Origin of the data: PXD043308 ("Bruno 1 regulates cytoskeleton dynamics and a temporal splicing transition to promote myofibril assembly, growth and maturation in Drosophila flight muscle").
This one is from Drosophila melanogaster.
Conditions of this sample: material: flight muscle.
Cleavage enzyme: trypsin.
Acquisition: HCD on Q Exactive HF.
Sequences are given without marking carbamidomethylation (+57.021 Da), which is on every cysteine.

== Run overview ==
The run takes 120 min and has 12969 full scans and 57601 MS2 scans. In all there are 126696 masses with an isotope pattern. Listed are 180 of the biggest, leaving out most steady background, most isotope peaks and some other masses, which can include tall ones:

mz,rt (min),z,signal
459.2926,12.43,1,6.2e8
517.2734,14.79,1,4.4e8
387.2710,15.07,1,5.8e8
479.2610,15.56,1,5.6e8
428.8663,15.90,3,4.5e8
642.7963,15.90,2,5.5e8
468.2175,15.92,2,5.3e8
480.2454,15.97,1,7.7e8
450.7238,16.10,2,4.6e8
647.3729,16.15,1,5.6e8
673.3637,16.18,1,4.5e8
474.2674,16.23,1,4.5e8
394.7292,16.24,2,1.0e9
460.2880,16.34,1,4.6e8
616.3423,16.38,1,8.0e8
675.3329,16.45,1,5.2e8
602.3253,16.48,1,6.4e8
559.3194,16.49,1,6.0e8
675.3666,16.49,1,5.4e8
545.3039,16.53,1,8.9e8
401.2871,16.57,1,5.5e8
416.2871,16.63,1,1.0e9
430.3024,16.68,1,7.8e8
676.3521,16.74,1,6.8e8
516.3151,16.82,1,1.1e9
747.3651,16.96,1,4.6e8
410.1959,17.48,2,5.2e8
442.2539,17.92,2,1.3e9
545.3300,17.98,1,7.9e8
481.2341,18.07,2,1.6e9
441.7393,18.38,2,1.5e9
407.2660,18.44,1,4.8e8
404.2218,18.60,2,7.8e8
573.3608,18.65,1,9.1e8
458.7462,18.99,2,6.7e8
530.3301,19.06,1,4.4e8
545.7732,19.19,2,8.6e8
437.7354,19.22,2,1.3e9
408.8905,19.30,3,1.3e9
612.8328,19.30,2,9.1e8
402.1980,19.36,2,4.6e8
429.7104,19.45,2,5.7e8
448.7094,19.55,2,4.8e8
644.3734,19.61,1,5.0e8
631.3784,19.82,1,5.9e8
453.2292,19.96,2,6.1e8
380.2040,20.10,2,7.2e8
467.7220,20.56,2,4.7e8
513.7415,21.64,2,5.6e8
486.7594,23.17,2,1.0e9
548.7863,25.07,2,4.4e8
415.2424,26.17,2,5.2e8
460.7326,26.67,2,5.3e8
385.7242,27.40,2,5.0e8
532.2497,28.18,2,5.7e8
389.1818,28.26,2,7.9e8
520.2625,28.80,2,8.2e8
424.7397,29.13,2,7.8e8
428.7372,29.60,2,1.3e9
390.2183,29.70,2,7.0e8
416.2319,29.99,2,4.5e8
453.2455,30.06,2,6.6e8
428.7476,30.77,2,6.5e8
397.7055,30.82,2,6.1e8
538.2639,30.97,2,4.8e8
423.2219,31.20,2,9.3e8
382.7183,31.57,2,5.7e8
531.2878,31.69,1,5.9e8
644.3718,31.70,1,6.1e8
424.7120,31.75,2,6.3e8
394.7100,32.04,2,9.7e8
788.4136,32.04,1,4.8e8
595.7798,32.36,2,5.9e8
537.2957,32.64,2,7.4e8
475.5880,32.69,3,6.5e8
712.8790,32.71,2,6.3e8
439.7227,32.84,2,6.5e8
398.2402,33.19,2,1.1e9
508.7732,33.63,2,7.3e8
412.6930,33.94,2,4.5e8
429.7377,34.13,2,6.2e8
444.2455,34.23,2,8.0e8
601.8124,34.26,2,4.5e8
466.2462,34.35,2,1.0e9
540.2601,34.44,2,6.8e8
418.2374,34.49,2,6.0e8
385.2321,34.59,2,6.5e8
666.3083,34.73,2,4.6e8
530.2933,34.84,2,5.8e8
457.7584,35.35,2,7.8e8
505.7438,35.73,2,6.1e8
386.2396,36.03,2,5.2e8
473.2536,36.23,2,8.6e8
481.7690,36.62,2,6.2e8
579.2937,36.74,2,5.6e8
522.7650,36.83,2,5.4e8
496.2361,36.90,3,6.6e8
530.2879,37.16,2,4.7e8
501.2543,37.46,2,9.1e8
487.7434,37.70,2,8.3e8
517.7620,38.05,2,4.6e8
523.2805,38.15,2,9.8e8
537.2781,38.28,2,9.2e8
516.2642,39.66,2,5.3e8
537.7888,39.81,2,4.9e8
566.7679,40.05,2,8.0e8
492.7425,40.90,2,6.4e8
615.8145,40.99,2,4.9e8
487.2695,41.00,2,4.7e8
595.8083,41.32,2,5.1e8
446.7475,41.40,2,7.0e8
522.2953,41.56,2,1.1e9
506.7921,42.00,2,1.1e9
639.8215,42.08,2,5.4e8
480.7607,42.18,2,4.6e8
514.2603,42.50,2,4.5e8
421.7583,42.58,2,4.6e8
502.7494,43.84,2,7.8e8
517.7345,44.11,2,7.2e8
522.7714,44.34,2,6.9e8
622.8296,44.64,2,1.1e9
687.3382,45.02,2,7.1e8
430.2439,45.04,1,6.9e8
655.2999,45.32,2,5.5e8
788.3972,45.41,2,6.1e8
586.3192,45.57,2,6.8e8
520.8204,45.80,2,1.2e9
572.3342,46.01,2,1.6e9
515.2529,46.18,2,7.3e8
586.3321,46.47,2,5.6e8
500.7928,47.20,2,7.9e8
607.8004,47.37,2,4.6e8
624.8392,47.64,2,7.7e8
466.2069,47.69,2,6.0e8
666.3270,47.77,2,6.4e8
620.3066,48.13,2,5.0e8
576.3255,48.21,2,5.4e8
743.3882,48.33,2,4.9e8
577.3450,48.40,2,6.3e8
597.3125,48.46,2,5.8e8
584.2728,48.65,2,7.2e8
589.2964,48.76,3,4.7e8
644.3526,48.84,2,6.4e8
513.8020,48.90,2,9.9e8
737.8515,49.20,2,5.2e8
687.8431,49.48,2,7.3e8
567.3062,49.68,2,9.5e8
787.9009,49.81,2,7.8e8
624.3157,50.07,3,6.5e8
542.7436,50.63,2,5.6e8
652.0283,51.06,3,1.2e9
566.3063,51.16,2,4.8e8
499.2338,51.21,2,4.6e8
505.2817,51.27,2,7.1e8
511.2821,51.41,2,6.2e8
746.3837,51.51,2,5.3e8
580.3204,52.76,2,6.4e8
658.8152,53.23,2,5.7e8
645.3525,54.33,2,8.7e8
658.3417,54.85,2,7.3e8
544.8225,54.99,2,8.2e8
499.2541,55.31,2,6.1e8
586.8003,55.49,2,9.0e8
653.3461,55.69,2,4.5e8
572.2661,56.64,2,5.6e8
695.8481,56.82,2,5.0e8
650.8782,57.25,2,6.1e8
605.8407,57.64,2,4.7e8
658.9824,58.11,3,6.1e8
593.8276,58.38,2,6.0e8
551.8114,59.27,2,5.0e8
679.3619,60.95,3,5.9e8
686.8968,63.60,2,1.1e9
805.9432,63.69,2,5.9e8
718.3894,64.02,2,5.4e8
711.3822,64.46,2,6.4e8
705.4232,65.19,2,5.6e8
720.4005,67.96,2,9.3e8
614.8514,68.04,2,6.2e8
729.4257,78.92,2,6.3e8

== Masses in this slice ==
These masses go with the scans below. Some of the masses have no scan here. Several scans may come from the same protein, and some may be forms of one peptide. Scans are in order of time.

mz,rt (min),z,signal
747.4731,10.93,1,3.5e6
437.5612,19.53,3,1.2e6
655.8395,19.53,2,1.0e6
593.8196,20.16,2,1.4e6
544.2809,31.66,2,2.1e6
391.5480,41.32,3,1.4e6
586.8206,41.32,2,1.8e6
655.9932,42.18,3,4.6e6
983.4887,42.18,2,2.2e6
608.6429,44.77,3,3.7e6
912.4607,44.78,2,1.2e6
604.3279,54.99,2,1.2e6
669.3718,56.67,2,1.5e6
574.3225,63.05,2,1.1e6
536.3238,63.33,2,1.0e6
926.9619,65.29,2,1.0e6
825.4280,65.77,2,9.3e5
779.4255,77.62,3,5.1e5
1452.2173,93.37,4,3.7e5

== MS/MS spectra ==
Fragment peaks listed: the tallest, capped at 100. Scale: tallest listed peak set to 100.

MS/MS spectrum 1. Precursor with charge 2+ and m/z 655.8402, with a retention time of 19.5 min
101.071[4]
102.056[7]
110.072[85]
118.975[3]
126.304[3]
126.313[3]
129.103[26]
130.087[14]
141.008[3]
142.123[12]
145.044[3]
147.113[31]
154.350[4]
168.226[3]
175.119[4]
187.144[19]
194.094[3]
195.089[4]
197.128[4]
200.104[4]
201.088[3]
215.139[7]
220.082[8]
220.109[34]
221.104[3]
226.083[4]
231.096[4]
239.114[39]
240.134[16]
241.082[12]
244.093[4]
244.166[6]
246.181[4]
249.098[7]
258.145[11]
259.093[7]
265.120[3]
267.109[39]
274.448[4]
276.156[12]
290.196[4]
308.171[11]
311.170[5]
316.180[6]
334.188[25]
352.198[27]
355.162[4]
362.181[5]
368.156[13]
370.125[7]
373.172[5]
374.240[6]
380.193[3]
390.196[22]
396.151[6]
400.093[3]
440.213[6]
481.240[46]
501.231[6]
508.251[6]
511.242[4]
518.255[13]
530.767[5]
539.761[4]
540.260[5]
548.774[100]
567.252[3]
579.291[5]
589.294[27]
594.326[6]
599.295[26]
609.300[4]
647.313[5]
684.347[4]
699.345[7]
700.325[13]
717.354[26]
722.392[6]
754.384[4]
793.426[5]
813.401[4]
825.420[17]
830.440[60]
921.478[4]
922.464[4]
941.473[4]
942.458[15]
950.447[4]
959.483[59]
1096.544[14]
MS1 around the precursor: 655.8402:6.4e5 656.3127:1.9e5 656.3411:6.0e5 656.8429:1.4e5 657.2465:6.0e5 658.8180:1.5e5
Matched peaks: 147.113: y1, 276.156: y2, 390.196: y3, 518.255: y4, 589.294: y5, 717.354: y6, 830.440: y7, 959.483: y8, 1096.544: y9, 548.774: y9++, 599.295: y10++, 215.139: b2, 352.198: b3, 481.240: b4, 594.326: b5, 722.392: b6, 793.426: b7, 921.478: b8, 129.103: y1-H2O, 130.087: y1-NH3, 258.145: y2-H2O, 373.172: y3-NH3, 501.231: y4-NH3, 699.345: y6-H2O, 700.325: y6-NH3, 813.401: y7-NH3, 941.473: y8-H2O, 942.458: y8-NH3, 539.761: y9-H2O++, 540.260: y9-NH3++, 197.128: b2-H2O, 334.188: b3-H2O, 187.144: a2, 200.104: internal QA, 221.104: internal TH-H2O, 226.083: internal NE-H2O, 239.114: internal TH, 244.093: internal NE, 249.098: internal HE-H2O, 267.109: internal HE, 362.181: internal HEI-H2O, 368.156: internal THE, 380.193: internal HEI, 508.251: internal HEIQ, 101.071: imm(Q), 102.056: imm(E), 110.072: imm(H)
ID: ITHEIQAQNEK (99%)

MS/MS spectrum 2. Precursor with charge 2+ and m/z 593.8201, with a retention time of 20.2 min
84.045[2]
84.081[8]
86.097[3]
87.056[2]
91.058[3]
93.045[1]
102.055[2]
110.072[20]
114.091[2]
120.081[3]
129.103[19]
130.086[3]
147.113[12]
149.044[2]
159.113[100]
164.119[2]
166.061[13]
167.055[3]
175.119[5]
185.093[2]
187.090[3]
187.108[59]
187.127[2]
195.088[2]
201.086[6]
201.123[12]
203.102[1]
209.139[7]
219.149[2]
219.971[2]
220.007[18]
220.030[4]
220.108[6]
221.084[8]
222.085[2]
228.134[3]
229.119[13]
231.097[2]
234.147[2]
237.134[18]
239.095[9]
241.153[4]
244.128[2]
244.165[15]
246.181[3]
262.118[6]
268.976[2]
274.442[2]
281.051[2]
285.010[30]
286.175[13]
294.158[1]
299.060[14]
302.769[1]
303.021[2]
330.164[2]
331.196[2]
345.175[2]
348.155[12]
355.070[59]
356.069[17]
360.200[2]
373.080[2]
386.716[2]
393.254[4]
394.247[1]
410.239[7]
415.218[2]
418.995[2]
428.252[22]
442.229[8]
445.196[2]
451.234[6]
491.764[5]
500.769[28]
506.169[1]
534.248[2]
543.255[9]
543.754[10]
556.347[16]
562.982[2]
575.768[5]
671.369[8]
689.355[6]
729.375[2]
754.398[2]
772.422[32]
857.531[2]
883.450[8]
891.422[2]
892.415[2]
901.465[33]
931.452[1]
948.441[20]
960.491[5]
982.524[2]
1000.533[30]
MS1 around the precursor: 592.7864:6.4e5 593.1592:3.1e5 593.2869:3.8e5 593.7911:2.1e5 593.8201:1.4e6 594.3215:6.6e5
Matched peaks: 147.113: y1, 244.165: y2, 331.196: y3, 428.252: y4, 556.347: y5, 671.369: y6, 772.422: y7, 386.716: y7++, 901.465: y8, 451.234: y8++, 1000.533: y9, 500.769: y9++, 187.108: b2, 286.175: b3, 415.218: b4, 129.103: y1-H2O, 130.086: y1-NH3, 410.239: y4-H2O, 754.398: y7-H2O, 883.450: y8-H2O, 442.229: y8-H2O++, 982.524: y9-H2O, 491.764: y9-H2O++, 159.113: a2, 185.093: internal PS, 201.123: internal VE-CO, 203.102: internal ET-CO, 229.119: internal VE, 231.097: internal ET, 244.128: internal DK, 330.164: internal VET, 345.175: internal TDK, 445.196: internal VETD, 84.045: imm(E-H2O), 84.081: imm(K-NH3), 102.055: imm(E)
ID: SVVETDKPSPK (99%)

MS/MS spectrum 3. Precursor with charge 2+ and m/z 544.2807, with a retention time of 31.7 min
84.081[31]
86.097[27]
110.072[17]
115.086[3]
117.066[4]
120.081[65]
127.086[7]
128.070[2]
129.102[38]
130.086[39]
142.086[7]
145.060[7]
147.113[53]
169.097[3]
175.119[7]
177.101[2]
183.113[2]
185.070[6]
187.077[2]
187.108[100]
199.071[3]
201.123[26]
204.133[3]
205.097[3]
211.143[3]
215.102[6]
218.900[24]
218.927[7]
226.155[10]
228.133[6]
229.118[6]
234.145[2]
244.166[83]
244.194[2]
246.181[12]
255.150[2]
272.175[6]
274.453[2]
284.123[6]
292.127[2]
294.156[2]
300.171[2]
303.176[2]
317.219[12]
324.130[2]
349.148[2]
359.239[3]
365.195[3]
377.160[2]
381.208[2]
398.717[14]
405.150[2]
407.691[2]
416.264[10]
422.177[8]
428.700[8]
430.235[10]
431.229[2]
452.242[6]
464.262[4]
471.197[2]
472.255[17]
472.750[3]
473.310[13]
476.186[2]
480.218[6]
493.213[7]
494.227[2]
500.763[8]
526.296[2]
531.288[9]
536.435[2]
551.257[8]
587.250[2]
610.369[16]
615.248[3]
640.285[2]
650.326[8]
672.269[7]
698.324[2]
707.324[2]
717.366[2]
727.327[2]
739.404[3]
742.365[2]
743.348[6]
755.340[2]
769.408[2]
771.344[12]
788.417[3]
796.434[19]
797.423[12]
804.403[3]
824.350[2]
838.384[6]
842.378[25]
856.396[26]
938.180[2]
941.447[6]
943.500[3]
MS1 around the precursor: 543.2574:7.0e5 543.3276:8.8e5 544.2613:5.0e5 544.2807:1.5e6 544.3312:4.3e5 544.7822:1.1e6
Matched peaks: 147.113: y1, 246.181: y2, 317.219: y3, 473.310: y5, 610.369: y6, 739.404: y7, 796.434: y8, 398.717: y8++, 943.500: y9, 472.255: y9++, 500.763: y10++, 145.060: b2, 292.127: b3, 349.148: b4, 615.248: b6, 672.269: b7, 771.344: b8, 842.378: b9, 941.447: b10, 129.102: y1-H2O, 130.086: y1-NH3, 117.066: a2, 743.348: a8, 228.133: internal GVA, 294.156: internal HGV, 324.130: internal GEH, 365.195: internal HGVA, 471.197: internal FGEH, 84.081: imm(K-NH3), 110.072: imm(H), 120.081: imm(F)
ID: SGFGEHGVAVK (99%)

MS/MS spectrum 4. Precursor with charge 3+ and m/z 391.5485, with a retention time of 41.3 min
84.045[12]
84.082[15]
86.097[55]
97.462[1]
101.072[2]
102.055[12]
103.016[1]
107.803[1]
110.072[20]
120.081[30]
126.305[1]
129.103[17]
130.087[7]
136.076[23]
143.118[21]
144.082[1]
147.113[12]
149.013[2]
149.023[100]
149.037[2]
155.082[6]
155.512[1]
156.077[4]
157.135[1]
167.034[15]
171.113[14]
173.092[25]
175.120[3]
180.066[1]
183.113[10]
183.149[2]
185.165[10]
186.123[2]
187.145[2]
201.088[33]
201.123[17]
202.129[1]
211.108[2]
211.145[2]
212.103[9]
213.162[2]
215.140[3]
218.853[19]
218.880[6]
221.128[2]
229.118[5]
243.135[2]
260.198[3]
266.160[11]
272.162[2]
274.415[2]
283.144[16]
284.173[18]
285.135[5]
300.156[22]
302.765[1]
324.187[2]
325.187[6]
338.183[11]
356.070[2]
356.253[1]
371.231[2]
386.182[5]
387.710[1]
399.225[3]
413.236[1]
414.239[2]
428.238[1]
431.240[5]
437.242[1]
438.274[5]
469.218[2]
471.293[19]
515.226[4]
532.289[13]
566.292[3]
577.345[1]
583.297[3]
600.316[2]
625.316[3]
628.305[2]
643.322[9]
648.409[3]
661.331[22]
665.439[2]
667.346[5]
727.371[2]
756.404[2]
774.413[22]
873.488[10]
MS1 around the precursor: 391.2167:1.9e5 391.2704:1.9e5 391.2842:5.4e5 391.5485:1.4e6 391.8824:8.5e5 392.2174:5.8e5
Matched peaks: 147.113: y1, 284.173: y2, 431.240: y3, 532.289: y4, 661.331: y5, 774.413: y6, 387.710: y6++, 873.488: y7, 437.242: y7++, 171.113: b2, 300.156: b3, 399.225: b4, 129.103: y1-H2O, 130.087: y1-NH3, 266.160: y2-H2O, 643.322: y5-H2O, 756.404: y6-H2O, 428.238: y7-H2O++, 143.118: a2, 272.162: a3, 371.231: a4, 386.182: internal TFH, 515.226: internal ETFH, 84.045: imm(E-H2O), 84.082: imm(K-NH3), 86.097: imm(L/I), 102.055: imm(E), 110.072: imm(H), 120.081: imm(F)
ID: VAEVIETFHK (99%)

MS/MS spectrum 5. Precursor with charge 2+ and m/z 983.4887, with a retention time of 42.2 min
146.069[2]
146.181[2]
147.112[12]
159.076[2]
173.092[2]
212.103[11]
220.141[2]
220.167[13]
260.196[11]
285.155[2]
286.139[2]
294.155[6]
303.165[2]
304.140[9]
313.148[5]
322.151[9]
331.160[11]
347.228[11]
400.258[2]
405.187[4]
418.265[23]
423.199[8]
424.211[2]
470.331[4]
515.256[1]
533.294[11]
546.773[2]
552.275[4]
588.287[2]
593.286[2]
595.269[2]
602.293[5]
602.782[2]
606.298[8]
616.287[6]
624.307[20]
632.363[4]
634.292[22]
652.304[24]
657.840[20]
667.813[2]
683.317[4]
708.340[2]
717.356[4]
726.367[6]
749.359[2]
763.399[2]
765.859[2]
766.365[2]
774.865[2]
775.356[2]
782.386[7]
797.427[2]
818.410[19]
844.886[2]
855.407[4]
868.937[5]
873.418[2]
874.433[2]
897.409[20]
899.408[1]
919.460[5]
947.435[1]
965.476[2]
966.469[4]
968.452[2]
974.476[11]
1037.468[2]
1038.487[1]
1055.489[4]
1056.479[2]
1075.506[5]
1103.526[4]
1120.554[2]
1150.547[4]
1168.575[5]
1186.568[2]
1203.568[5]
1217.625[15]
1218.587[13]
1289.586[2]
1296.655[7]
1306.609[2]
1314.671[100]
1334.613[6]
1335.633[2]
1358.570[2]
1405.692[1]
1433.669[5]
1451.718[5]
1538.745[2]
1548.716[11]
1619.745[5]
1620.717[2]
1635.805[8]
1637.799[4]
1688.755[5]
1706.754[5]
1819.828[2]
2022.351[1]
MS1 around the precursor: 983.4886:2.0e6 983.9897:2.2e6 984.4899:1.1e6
Matched peaks: 147.112: y1, 260.196: y2, 347.228: y3, 418.265: y4, 533.294: y5, 632.363: y6, 763.399: y7, 1120.554: y10, 1217.625: y11, 1314.671: y12, 657.840: y12++, 1451.718: y13, 726.367: y13++, 1538.745: y14, 1635.805: y15, 818.410: y15++, 868.937: y16++, 159.076: b2, 331.160: b4, 515.256: b6, 652.304: b7, 749.359: b8, 1075.506: b11, 1203.568: b12, 602.293: b12++, 1334.613: b13, 667.813: b13++, 1433.669: b14, 717.356: b14++, 1548.716: b15, 774.865: b15++, 1619.745: b16, 1706.754: b17, 400.258: y4-H2O, 874.433: y8-NH3, 1103.526: y10-NH3, 552.275: y10-NH3++, 1296.655: y12-H2O, 212.103: b3-H2O, 313.148: b4-H2O, 634.292: b7-H2O, 1186.568: b12-NH3, 593.286: b12-H2O++, 708.340: b14-H2O++, 765.859: b15-H2O++, 1688.755: b17-H2O, 844.886: b17-H2O++, 303.165: a4, 624.307: a7, 1405.692: a14, 974.476: p-H2O++, 173.092: internal AT, 286.139: internal TPS, 304.140: internal PSH-H2O, 322.151: internal PSH, 423.199: internal TPSH, 683.317: internal PPTQQM, 766.365: b15-H2O++ 13C
ID: ASATPSHPPTQQMVDASIK (99%)

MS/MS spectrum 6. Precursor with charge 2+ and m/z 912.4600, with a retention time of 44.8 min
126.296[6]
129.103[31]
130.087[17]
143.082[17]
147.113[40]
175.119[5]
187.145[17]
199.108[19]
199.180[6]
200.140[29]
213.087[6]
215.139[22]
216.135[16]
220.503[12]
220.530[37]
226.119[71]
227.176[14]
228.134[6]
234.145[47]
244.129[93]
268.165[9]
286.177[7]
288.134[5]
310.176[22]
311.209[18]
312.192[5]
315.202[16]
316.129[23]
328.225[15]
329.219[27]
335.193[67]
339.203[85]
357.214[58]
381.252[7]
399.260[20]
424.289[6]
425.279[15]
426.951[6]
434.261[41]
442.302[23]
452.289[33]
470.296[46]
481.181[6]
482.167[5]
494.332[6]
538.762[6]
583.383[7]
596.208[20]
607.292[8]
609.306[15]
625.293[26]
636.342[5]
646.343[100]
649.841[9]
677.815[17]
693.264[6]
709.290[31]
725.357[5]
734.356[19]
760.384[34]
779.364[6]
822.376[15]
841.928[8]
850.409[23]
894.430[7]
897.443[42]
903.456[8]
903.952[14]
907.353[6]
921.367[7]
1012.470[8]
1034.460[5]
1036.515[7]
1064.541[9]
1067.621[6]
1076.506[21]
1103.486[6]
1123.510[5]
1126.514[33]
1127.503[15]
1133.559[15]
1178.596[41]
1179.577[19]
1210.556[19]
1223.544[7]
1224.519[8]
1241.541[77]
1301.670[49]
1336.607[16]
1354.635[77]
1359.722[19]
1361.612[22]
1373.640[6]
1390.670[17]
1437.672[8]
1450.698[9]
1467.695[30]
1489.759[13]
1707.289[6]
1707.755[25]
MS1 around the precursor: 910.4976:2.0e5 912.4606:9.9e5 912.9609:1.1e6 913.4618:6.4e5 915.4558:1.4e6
Matched peaks: 147.113: y1, 234.145: y2, 335.193: y3, 434.261: y4, 646.343: y6, 760.384: y7, 897.443: y8, 1012.470: y9, 1126.514: y10, 1241.541: y11, 1354.635: y12, 677.815: y12++, 734.356: y13++, 143.082: b2, 244.129: b3, 357.214: b4, 470.296: b5, 583.383: b6, 1064.541: b10, 1390.670: b13, 129.103: y1-H2O, 130.087: y1-NH3, 1224.519: y11-NH3, 1336.607: y12-H2O, 725.357: y13-H2O++, 226.119: b3-H2O, 339.203: b4-H2O, 452.289: b5-H2O, 1373.640: b13-NH3, 216.135: a3, 329.219: a4, 442.302: a5, 903.456: p-H2O++, 903.952: p-NH3++, 187.145: internal TL-CO, 199.180: internal LL-CO, 213.087: internal PD, 215.139: internal TL, 227.176: internal LL, 268.165: internal ATL-H2O, 286.177: internal ATL, 328.225: internal TLL, 399.260: internal ATLL, 481.181: internal NDHN, 482.167: internal DNDH
ID: AATLLLDNDHNPDVTSK (99%)

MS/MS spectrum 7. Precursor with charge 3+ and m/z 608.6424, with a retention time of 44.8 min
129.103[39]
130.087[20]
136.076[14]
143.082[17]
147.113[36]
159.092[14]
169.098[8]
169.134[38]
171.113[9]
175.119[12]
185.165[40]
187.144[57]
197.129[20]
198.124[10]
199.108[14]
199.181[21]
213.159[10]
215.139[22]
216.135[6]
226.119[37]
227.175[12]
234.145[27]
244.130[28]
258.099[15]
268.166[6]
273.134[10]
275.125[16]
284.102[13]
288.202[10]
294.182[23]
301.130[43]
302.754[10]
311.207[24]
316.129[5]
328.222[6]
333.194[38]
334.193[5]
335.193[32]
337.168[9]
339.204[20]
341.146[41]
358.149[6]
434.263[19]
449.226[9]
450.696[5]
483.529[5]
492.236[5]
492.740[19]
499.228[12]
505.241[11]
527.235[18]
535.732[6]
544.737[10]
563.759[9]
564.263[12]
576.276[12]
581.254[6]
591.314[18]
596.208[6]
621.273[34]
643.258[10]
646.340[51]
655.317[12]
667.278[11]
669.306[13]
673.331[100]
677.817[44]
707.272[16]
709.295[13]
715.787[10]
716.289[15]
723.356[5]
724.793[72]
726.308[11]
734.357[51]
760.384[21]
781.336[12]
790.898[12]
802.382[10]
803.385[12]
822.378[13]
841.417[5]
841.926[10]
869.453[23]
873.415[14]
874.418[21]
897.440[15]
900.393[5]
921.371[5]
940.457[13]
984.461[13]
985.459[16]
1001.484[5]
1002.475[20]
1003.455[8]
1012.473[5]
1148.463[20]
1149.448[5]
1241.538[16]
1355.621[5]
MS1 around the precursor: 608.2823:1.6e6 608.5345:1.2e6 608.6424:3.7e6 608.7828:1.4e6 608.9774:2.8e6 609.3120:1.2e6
The same neutral mass as scan 6, at another charge and at about the same time. The peaks in common include that scan's y4, y6, y7, y8, y9, y11, y12++ and y13++.
Matched peaks: 147.113: y1, 234.145: y2, 335.193: y3, 434.263: y4, 646.340: y6, 760.384: y7, 897.440: y8, 449.226: y8++, 1012.473: y9, 563.759: y10++, 1241.538: y11, 621.273: y11++, 677.817: y12++, 734.357: y13++, 790.898: y14++, 841.417: y15++, 143.082: b2, 244.130: b3, 129.103: y1-H2O, 130.087: y1-NH3, 669.306: y12-NH3++, 226.119: b3-H2O, 339.204: b4-H2O, 216.135: a3, 328.222: internal TLL, 564.263: y10++ 13C, 841.926: y15++ 13C
ID: AATLLLDNDHNPDVTSK (99%)

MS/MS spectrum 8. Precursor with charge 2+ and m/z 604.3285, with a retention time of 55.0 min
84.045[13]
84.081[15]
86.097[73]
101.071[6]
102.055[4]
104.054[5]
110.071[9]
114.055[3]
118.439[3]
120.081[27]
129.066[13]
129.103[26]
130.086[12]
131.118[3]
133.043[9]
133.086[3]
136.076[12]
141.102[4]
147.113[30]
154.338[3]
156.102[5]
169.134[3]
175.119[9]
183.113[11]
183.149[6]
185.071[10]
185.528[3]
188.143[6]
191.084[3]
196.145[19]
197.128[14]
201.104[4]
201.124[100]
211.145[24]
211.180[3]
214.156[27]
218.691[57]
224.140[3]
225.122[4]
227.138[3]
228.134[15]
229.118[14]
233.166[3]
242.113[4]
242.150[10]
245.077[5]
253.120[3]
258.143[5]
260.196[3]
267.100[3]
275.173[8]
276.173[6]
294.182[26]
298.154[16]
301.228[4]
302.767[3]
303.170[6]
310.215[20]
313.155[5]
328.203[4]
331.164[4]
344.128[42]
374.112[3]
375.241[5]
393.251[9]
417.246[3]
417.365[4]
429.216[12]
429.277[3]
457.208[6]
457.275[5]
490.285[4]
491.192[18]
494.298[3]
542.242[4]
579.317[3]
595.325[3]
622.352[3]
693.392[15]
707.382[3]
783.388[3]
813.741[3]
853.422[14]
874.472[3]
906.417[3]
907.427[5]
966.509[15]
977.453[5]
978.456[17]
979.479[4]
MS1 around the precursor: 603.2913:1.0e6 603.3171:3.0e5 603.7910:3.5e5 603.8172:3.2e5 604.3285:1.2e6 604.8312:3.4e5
Matched peaks: 147.113: y1, 294.182: y2, 494.298: y4, 622.352: y5, 693.392: y6, 853.422: y7, 966.509: y8, 242.150: b2, 129.103: y1-H2O, 130.086: y1-NH3, 276.173: y2-H2O, 303.170: y5-NH3++, 224.140: b2-H2O, 225.122: b2-NH3, 783.388: b7-H2O, 101.071: a1, 214.156: a2, 595.325: p-H2O++, 84.045: imm(Q-NH3), 84.081: imm(K-NH3), 86.097: imm(L/I), 120.081: imm(F), 133.043: imm(C(cam))
ID: QILCAQSIFK (99%)

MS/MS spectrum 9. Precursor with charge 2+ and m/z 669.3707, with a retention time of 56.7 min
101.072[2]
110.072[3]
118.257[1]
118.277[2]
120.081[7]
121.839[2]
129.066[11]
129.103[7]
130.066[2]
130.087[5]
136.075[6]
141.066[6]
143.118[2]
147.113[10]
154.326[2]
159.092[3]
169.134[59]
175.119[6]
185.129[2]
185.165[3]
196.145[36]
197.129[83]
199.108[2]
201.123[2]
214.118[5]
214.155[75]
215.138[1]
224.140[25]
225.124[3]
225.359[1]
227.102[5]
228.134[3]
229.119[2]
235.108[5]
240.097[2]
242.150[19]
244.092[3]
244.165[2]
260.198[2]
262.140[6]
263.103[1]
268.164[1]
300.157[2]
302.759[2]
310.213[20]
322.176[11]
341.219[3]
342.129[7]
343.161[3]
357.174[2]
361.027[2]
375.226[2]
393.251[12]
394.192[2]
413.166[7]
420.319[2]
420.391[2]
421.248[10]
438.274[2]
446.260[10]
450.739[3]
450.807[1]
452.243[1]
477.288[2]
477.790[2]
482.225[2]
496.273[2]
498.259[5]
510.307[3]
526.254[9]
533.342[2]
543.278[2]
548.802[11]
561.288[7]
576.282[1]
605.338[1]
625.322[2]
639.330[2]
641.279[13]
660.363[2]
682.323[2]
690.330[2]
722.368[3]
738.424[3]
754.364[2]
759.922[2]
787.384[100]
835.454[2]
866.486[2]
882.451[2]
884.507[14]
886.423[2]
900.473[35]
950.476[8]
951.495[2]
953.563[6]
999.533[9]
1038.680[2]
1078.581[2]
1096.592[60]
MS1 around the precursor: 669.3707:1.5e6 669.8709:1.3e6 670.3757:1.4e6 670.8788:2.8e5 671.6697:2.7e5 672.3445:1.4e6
Matched peaks: 147.113: y1, 262.140: y2, 375.226: y3, 446.260: y4, 561.288: y5, 690.330: y6, 787.384: y7, 394.192: y7++, 900.473: y8, 450.739: y8++, 999.533: y9, 1096.592: y10, 548.802: y10++, 605.338: y11++, 242.150: b2, 438.274: b4, 129.103: y1-H2O, 130.087: y1-NH3, 543.278: y5-H2O, 882.451: y8-H2O, 1078.581: y10-H2O, 224.140: b2-H2O, 225.124: b2-NH3, 322.176: b3-NH3, 421.248: b4-NH3, 533.342: b5-H2O, 101.072: a1, 214.155: a2, 660.363: p-H2O++, 169.134: internal PV-CO, 185.129: internal AL, 197.129: internal PV, 199.108: internal PE-CO, 201.123: internal LD-CO, 227.102: internal PE, 229.119: internal LD, 300.157: internal DAL, 310.213: internal LPV, 342.129: internal PED, 413.166: internal PEDA, 526.254: internal PEDAL, 641.279: internal PEDALD
ID: QLPVLPEDALDK (99%)

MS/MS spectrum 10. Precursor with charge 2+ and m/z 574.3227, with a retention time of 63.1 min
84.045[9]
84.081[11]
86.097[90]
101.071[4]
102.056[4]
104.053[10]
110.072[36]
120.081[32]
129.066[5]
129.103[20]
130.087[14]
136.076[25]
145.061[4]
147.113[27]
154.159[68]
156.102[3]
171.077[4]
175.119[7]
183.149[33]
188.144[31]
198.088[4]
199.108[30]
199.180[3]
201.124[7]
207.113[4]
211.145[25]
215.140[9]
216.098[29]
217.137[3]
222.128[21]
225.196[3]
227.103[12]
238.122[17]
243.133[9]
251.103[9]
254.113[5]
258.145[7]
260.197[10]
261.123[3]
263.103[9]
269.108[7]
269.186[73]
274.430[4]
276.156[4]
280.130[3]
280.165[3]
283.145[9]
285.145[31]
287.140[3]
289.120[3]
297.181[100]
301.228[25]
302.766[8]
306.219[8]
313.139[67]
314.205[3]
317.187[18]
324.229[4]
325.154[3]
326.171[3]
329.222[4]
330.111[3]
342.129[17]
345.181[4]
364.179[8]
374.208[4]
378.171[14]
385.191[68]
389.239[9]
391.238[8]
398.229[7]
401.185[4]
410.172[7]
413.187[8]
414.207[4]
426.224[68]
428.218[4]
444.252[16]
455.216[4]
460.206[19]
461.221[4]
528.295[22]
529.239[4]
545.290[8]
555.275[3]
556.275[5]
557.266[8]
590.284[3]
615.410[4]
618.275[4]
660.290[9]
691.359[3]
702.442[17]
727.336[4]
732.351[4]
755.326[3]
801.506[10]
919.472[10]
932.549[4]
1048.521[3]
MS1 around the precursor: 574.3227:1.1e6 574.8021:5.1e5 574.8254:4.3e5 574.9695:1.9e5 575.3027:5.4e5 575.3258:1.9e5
Matched peaks: 147.113: y1, 276.156: y2, 389.239: y3, 615.410: y5, 702.442: y6, 801.506: y7, 932.549: y8, 216.098: b2, 129.103: y1-H2O, 130.087: y1-NH3, 258.145: y2-H2O, 198.088: b2-H2O, 330.111: b3-NH3, 84.045: imm(E-H2O), 84.081: imm(K-NH3), 86.097: imm(L/I), 102.056: imm(E), 104.053: imm(M)
ID: TNMVSLLLEK (99%)

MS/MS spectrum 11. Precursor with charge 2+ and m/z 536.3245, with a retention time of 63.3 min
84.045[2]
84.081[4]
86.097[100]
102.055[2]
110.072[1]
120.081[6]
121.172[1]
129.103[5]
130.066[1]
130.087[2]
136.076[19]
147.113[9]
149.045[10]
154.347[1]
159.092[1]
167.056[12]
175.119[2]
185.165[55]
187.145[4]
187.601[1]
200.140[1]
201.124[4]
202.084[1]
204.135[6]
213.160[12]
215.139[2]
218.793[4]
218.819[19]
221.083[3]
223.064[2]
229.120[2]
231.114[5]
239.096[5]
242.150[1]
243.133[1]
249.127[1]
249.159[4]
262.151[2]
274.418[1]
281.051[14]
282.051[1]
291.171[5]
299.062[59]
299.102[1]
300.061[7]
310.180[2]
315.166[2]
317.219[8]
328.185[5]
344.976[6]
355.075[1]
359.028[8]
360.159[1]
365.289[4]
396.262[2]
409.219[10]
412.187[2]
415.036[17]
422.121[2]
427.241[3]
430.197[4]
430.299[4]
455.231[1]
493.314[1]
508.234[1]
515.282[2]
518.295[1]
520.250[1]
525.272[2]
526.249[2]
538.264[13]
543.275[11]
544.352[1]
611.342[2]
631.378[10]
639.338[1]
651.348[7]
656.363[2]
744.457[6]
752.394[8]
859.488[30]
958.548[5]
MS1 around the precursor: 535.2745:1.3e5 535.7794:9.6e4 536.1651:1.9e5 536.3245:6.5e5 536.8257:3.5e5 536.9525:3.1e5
Matched peaks: 147.113: y1, 204.135: y2, 317.219: y3, 430.299: y4, 544.352: y5, 631.378: y6, 744.457: y7, 859.488: y8, 958.548: y9, 213.160: b2, 328.185: b3, 129.103: y1-H2O, 130.087: y1-NH3, 310.180: b3-H2O, 185.165: a2, 201.124: internal LS, 202.084: internal SN, 229.120: internal DL, 315.166: internal LSN, 84.081: imm(K-NH3), 86.097: imm(L/I)
ID: IVDLSNLLGK (99%)

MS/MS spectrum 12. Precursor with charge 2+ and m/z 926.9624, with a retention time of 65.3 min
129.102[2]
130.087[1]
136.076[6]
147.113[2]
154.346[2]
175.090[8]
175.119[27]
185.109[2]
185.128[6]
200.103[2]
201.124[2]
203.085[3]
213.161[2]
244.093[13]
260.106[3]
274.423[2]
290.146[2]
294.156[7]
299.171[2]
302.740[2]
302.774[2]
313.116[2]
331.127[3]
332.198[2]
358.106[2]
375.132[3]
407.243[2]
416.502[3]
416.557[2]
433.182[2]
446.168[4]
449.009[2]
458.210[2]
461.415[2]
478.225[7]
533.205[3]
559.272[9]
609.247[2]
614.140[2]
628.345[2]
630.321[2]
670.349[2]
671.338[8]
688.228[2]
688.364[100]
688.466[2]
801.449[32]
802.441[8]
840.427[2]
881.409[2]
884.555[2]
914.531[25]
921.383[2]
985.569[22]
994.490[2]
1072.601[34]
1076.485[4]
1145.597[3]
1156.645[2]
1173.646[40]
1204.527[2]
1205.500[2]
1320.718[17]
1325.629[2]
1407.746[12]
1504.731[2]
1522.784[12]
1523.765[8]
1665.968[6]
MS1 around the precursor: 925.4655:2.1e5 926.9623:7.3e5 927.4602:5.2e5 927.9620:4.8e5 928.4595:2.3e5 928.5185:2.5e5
Matched peaks: 175.119: y1, 290.146: y2, 478.225: y4, 688.364: y6, 801.449: y7, 914.531: y8, 985.569: y9, 1072.601: y10, 1173.646: y11, 1320.718: y12, 1407.746: y13, 1522.784: y14, 203.085: b2, 446.168: b4, 533.205: b5, 670.349: y6-H2O, 671.338: y6-NH3, 921.383: b9-H2O, 175.090: a2, 185.128: internal AI, 201.124: internal LS, 244.093: internal QD, 260.106: internal MQ, 313.116: internal QDS-H2O, 331.127: internal QDS, 375.132: internal MQD
ID: AMQDSFTSAIIPLSTDR (99%)

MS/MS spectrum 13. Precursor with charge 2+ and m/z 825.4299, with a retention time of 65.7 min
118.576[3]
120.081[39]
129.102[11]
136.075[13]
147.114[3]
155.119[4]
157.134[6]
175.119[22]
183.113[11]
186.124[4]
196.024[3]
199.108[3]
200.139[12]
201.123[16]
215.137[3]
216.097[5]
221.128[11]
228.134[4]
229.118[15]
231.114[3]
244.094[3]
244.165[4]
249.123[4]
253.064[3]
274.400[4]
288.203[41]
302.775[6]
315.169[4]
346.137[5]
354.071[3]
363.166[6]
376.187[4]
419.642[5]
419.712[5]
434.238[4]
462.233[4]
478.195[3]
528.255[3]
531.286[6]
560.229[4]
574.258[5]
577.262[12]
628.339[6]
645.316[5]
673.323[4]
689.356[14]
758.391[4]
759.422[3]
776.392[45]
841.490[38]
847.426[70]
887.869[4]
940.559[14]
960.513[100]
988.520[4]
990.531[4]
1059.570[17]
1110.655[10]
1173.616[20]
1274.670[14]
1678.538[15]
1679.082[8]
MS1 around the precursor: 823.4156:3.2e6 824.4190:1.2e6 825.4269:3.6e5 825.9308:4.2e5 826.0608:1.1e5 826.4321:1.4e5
Matched peaks: 175.119: y1, 288.203: y2, 531.286: y4, 689.356: y6, 776.392: y7, 847.426: y8, 960.513: y9, 1059.570: y10, 1173.616: y11, 1274.670: y12, 229.118: b2, 376.187: b3, 574.258: b5-NH3, 673.323: b6-NH3, 201.123: a2, 216.097: internal TN, 221.128: internal FT-CO, 231.114: internal FT-H2O, 244.094: internal QD, 249.123: internal FT, 315.169: internal TNV, 363.166: internal FTN, 462.233: internal FTNV, 478.195: internal DFTN, 120.081: imm(F)
ID: IDFTNVLASGTQDIR (99%)

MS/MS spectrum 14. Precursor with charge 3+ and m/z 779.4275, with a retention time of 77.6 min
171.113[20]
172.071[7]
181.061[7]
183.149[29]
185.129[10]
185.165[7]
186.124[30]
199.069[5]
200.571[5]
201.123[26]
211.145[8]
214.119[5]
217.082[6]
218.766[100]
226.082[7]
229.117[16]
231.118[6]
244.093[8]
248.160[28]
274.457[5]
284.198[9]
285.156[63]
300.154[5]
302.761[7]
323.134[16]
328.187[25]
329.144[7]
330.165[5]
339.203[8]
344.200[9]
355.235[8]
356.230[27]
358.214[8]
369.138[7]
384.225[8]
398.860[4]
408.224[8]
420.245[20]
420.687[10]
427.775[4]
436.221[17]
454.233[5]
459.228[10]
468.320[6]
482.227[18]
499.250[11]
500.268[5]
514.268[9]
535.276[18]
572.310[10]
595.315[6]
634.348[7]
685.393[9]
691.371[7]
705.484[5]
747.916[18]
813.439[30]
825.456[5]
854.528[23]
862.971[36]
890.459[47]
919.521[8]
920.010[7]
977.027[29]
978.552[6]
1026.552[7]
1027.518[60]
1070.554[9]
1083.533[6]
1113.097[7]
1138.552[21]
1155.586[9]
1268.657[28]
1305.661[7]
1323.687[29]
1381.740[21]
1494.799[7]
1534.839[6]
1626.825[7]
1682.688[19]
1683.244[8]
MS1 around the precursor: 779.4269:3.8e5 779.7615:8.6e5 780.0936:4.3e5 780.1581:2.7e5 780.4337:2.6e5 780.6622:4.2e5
Matched peaks: 248.160: y2, 420.245: y4, 535.276: y5, 634.348: y6, 890.459: y9, 1027.518: y10, 514.268: y10++, 1155.586: y11, 1268.657: y12, 1381.740: y13, 691.371: y13++, 747.916: y14++, 813.439: y15++, 862.971: y16++, 919.521: y17++, 977.027: y18++, 1026.552: y19++, 171.113: b2, 285.156: b3, 384.225: b4, 499.250: b5, 408.224: y8-H2O++, 1138.552: y11-NH3, 482.227: b5-NH3, 595.315: b6-NH3, 356.230: a4, 172.071: internal GN, 186.124: internal NV-CO, 201.123: internal DI-CO, 214.119: internal NV, 229.117: internal DI, 231.118: internal VM, 328.187: internal VDI, 329.144: internal NVD, 344.200: internal IVM, 355.235: internal LLQ, 358.214: internal MLL, 459.228: internal DIVM, 468.320: internal LLLQ
ID: LGNVDIVMLLLQHGAQVDATTK (99%)

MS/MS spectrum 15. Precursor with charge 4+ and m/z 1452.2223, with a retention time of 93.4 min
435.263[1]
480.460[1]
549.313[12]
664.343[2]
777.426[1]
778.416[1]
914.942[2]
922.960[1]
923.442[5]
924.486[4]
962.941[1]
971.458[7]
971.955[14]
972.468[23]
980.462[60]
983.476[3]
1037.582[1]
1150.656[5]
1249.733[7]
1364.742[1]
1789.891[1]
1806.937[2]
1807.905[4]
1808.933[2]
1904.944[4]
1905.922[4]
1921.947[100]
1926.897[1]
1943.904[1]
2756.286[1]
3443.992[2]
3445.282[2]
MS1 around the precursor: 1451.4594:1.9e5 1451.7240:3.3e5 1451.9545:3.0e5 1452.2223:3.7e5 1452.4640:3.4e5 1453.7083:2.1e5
Matched peaks: -
ID: unassigned

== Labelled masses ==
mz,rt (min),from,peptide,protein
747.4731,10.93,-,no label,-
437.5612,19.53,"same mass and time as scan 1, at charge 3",ITHEIQAQNEK,Rpt5
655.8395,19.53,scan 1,ITHEIQAQNEK,Rpt5
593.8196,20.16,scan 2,SVVETDKPSPK,Ank2
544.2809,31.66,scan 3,SGFGEHGVAVK,Pgant4
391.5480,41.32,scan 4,VAEVIETFHK,Ank2
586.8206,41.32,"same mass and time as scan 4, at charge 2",VAEVIETFHK,Ank2
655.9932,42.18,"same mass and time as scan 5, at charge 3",ASATPSHPPTQQMVDASIK,His1
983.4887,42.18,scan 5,ASATPSHPPTQQMVDASIK,His1
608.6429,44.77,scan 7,AATLLLDNDHNPDVTSK,Ank2
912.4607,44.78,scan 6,AATLLLDNDHNPDVTSK,Ank2
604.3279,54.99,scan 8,QILCAQSIFK,LD44914p (Q95TK5)
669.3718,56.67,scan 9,QLPVLPEDALDK,Pgant4
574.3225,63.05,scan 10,TNMVSLLLEK,Ank2
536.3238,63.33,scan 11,IVDLSNLLGK,Ank2
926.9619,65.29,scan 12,AMQDSFTSAIIPLSTDR,LD44914p (Q95TK5)
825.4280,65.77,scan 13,IDFTNVLASGTQDIR,LD44914p (Q95TK5)
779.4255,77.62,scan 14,LGNVDIVMLLLQHGAQVDATTK,Ank2
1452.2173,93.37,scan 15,no label,-

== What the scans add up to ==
- Scans 2, 4, 6, 7, 10, 11 and 14: 6 peptides of Ankyrin 2, isoform U (Ank2, M9MRX4). These scans cover residues 187-203, 251-260, 479-500, 1423-1432, 2056-2065 and 3186-3196 of its 13559 residues.
- Scans 3 and 9: 2 peptides of N-acetylgalactosaminyltransferase 4 (Pgant4, Q8IA42). These scans cover residues 117-127 and 331-342 of its 644 residues.
- Scans 8, 12 and 13: 3 peptides of LD44914p (Dmel\CG1635, Q95TK5). These scans cover residues 98-114, 171-185 and 260-269 of its 448 residues.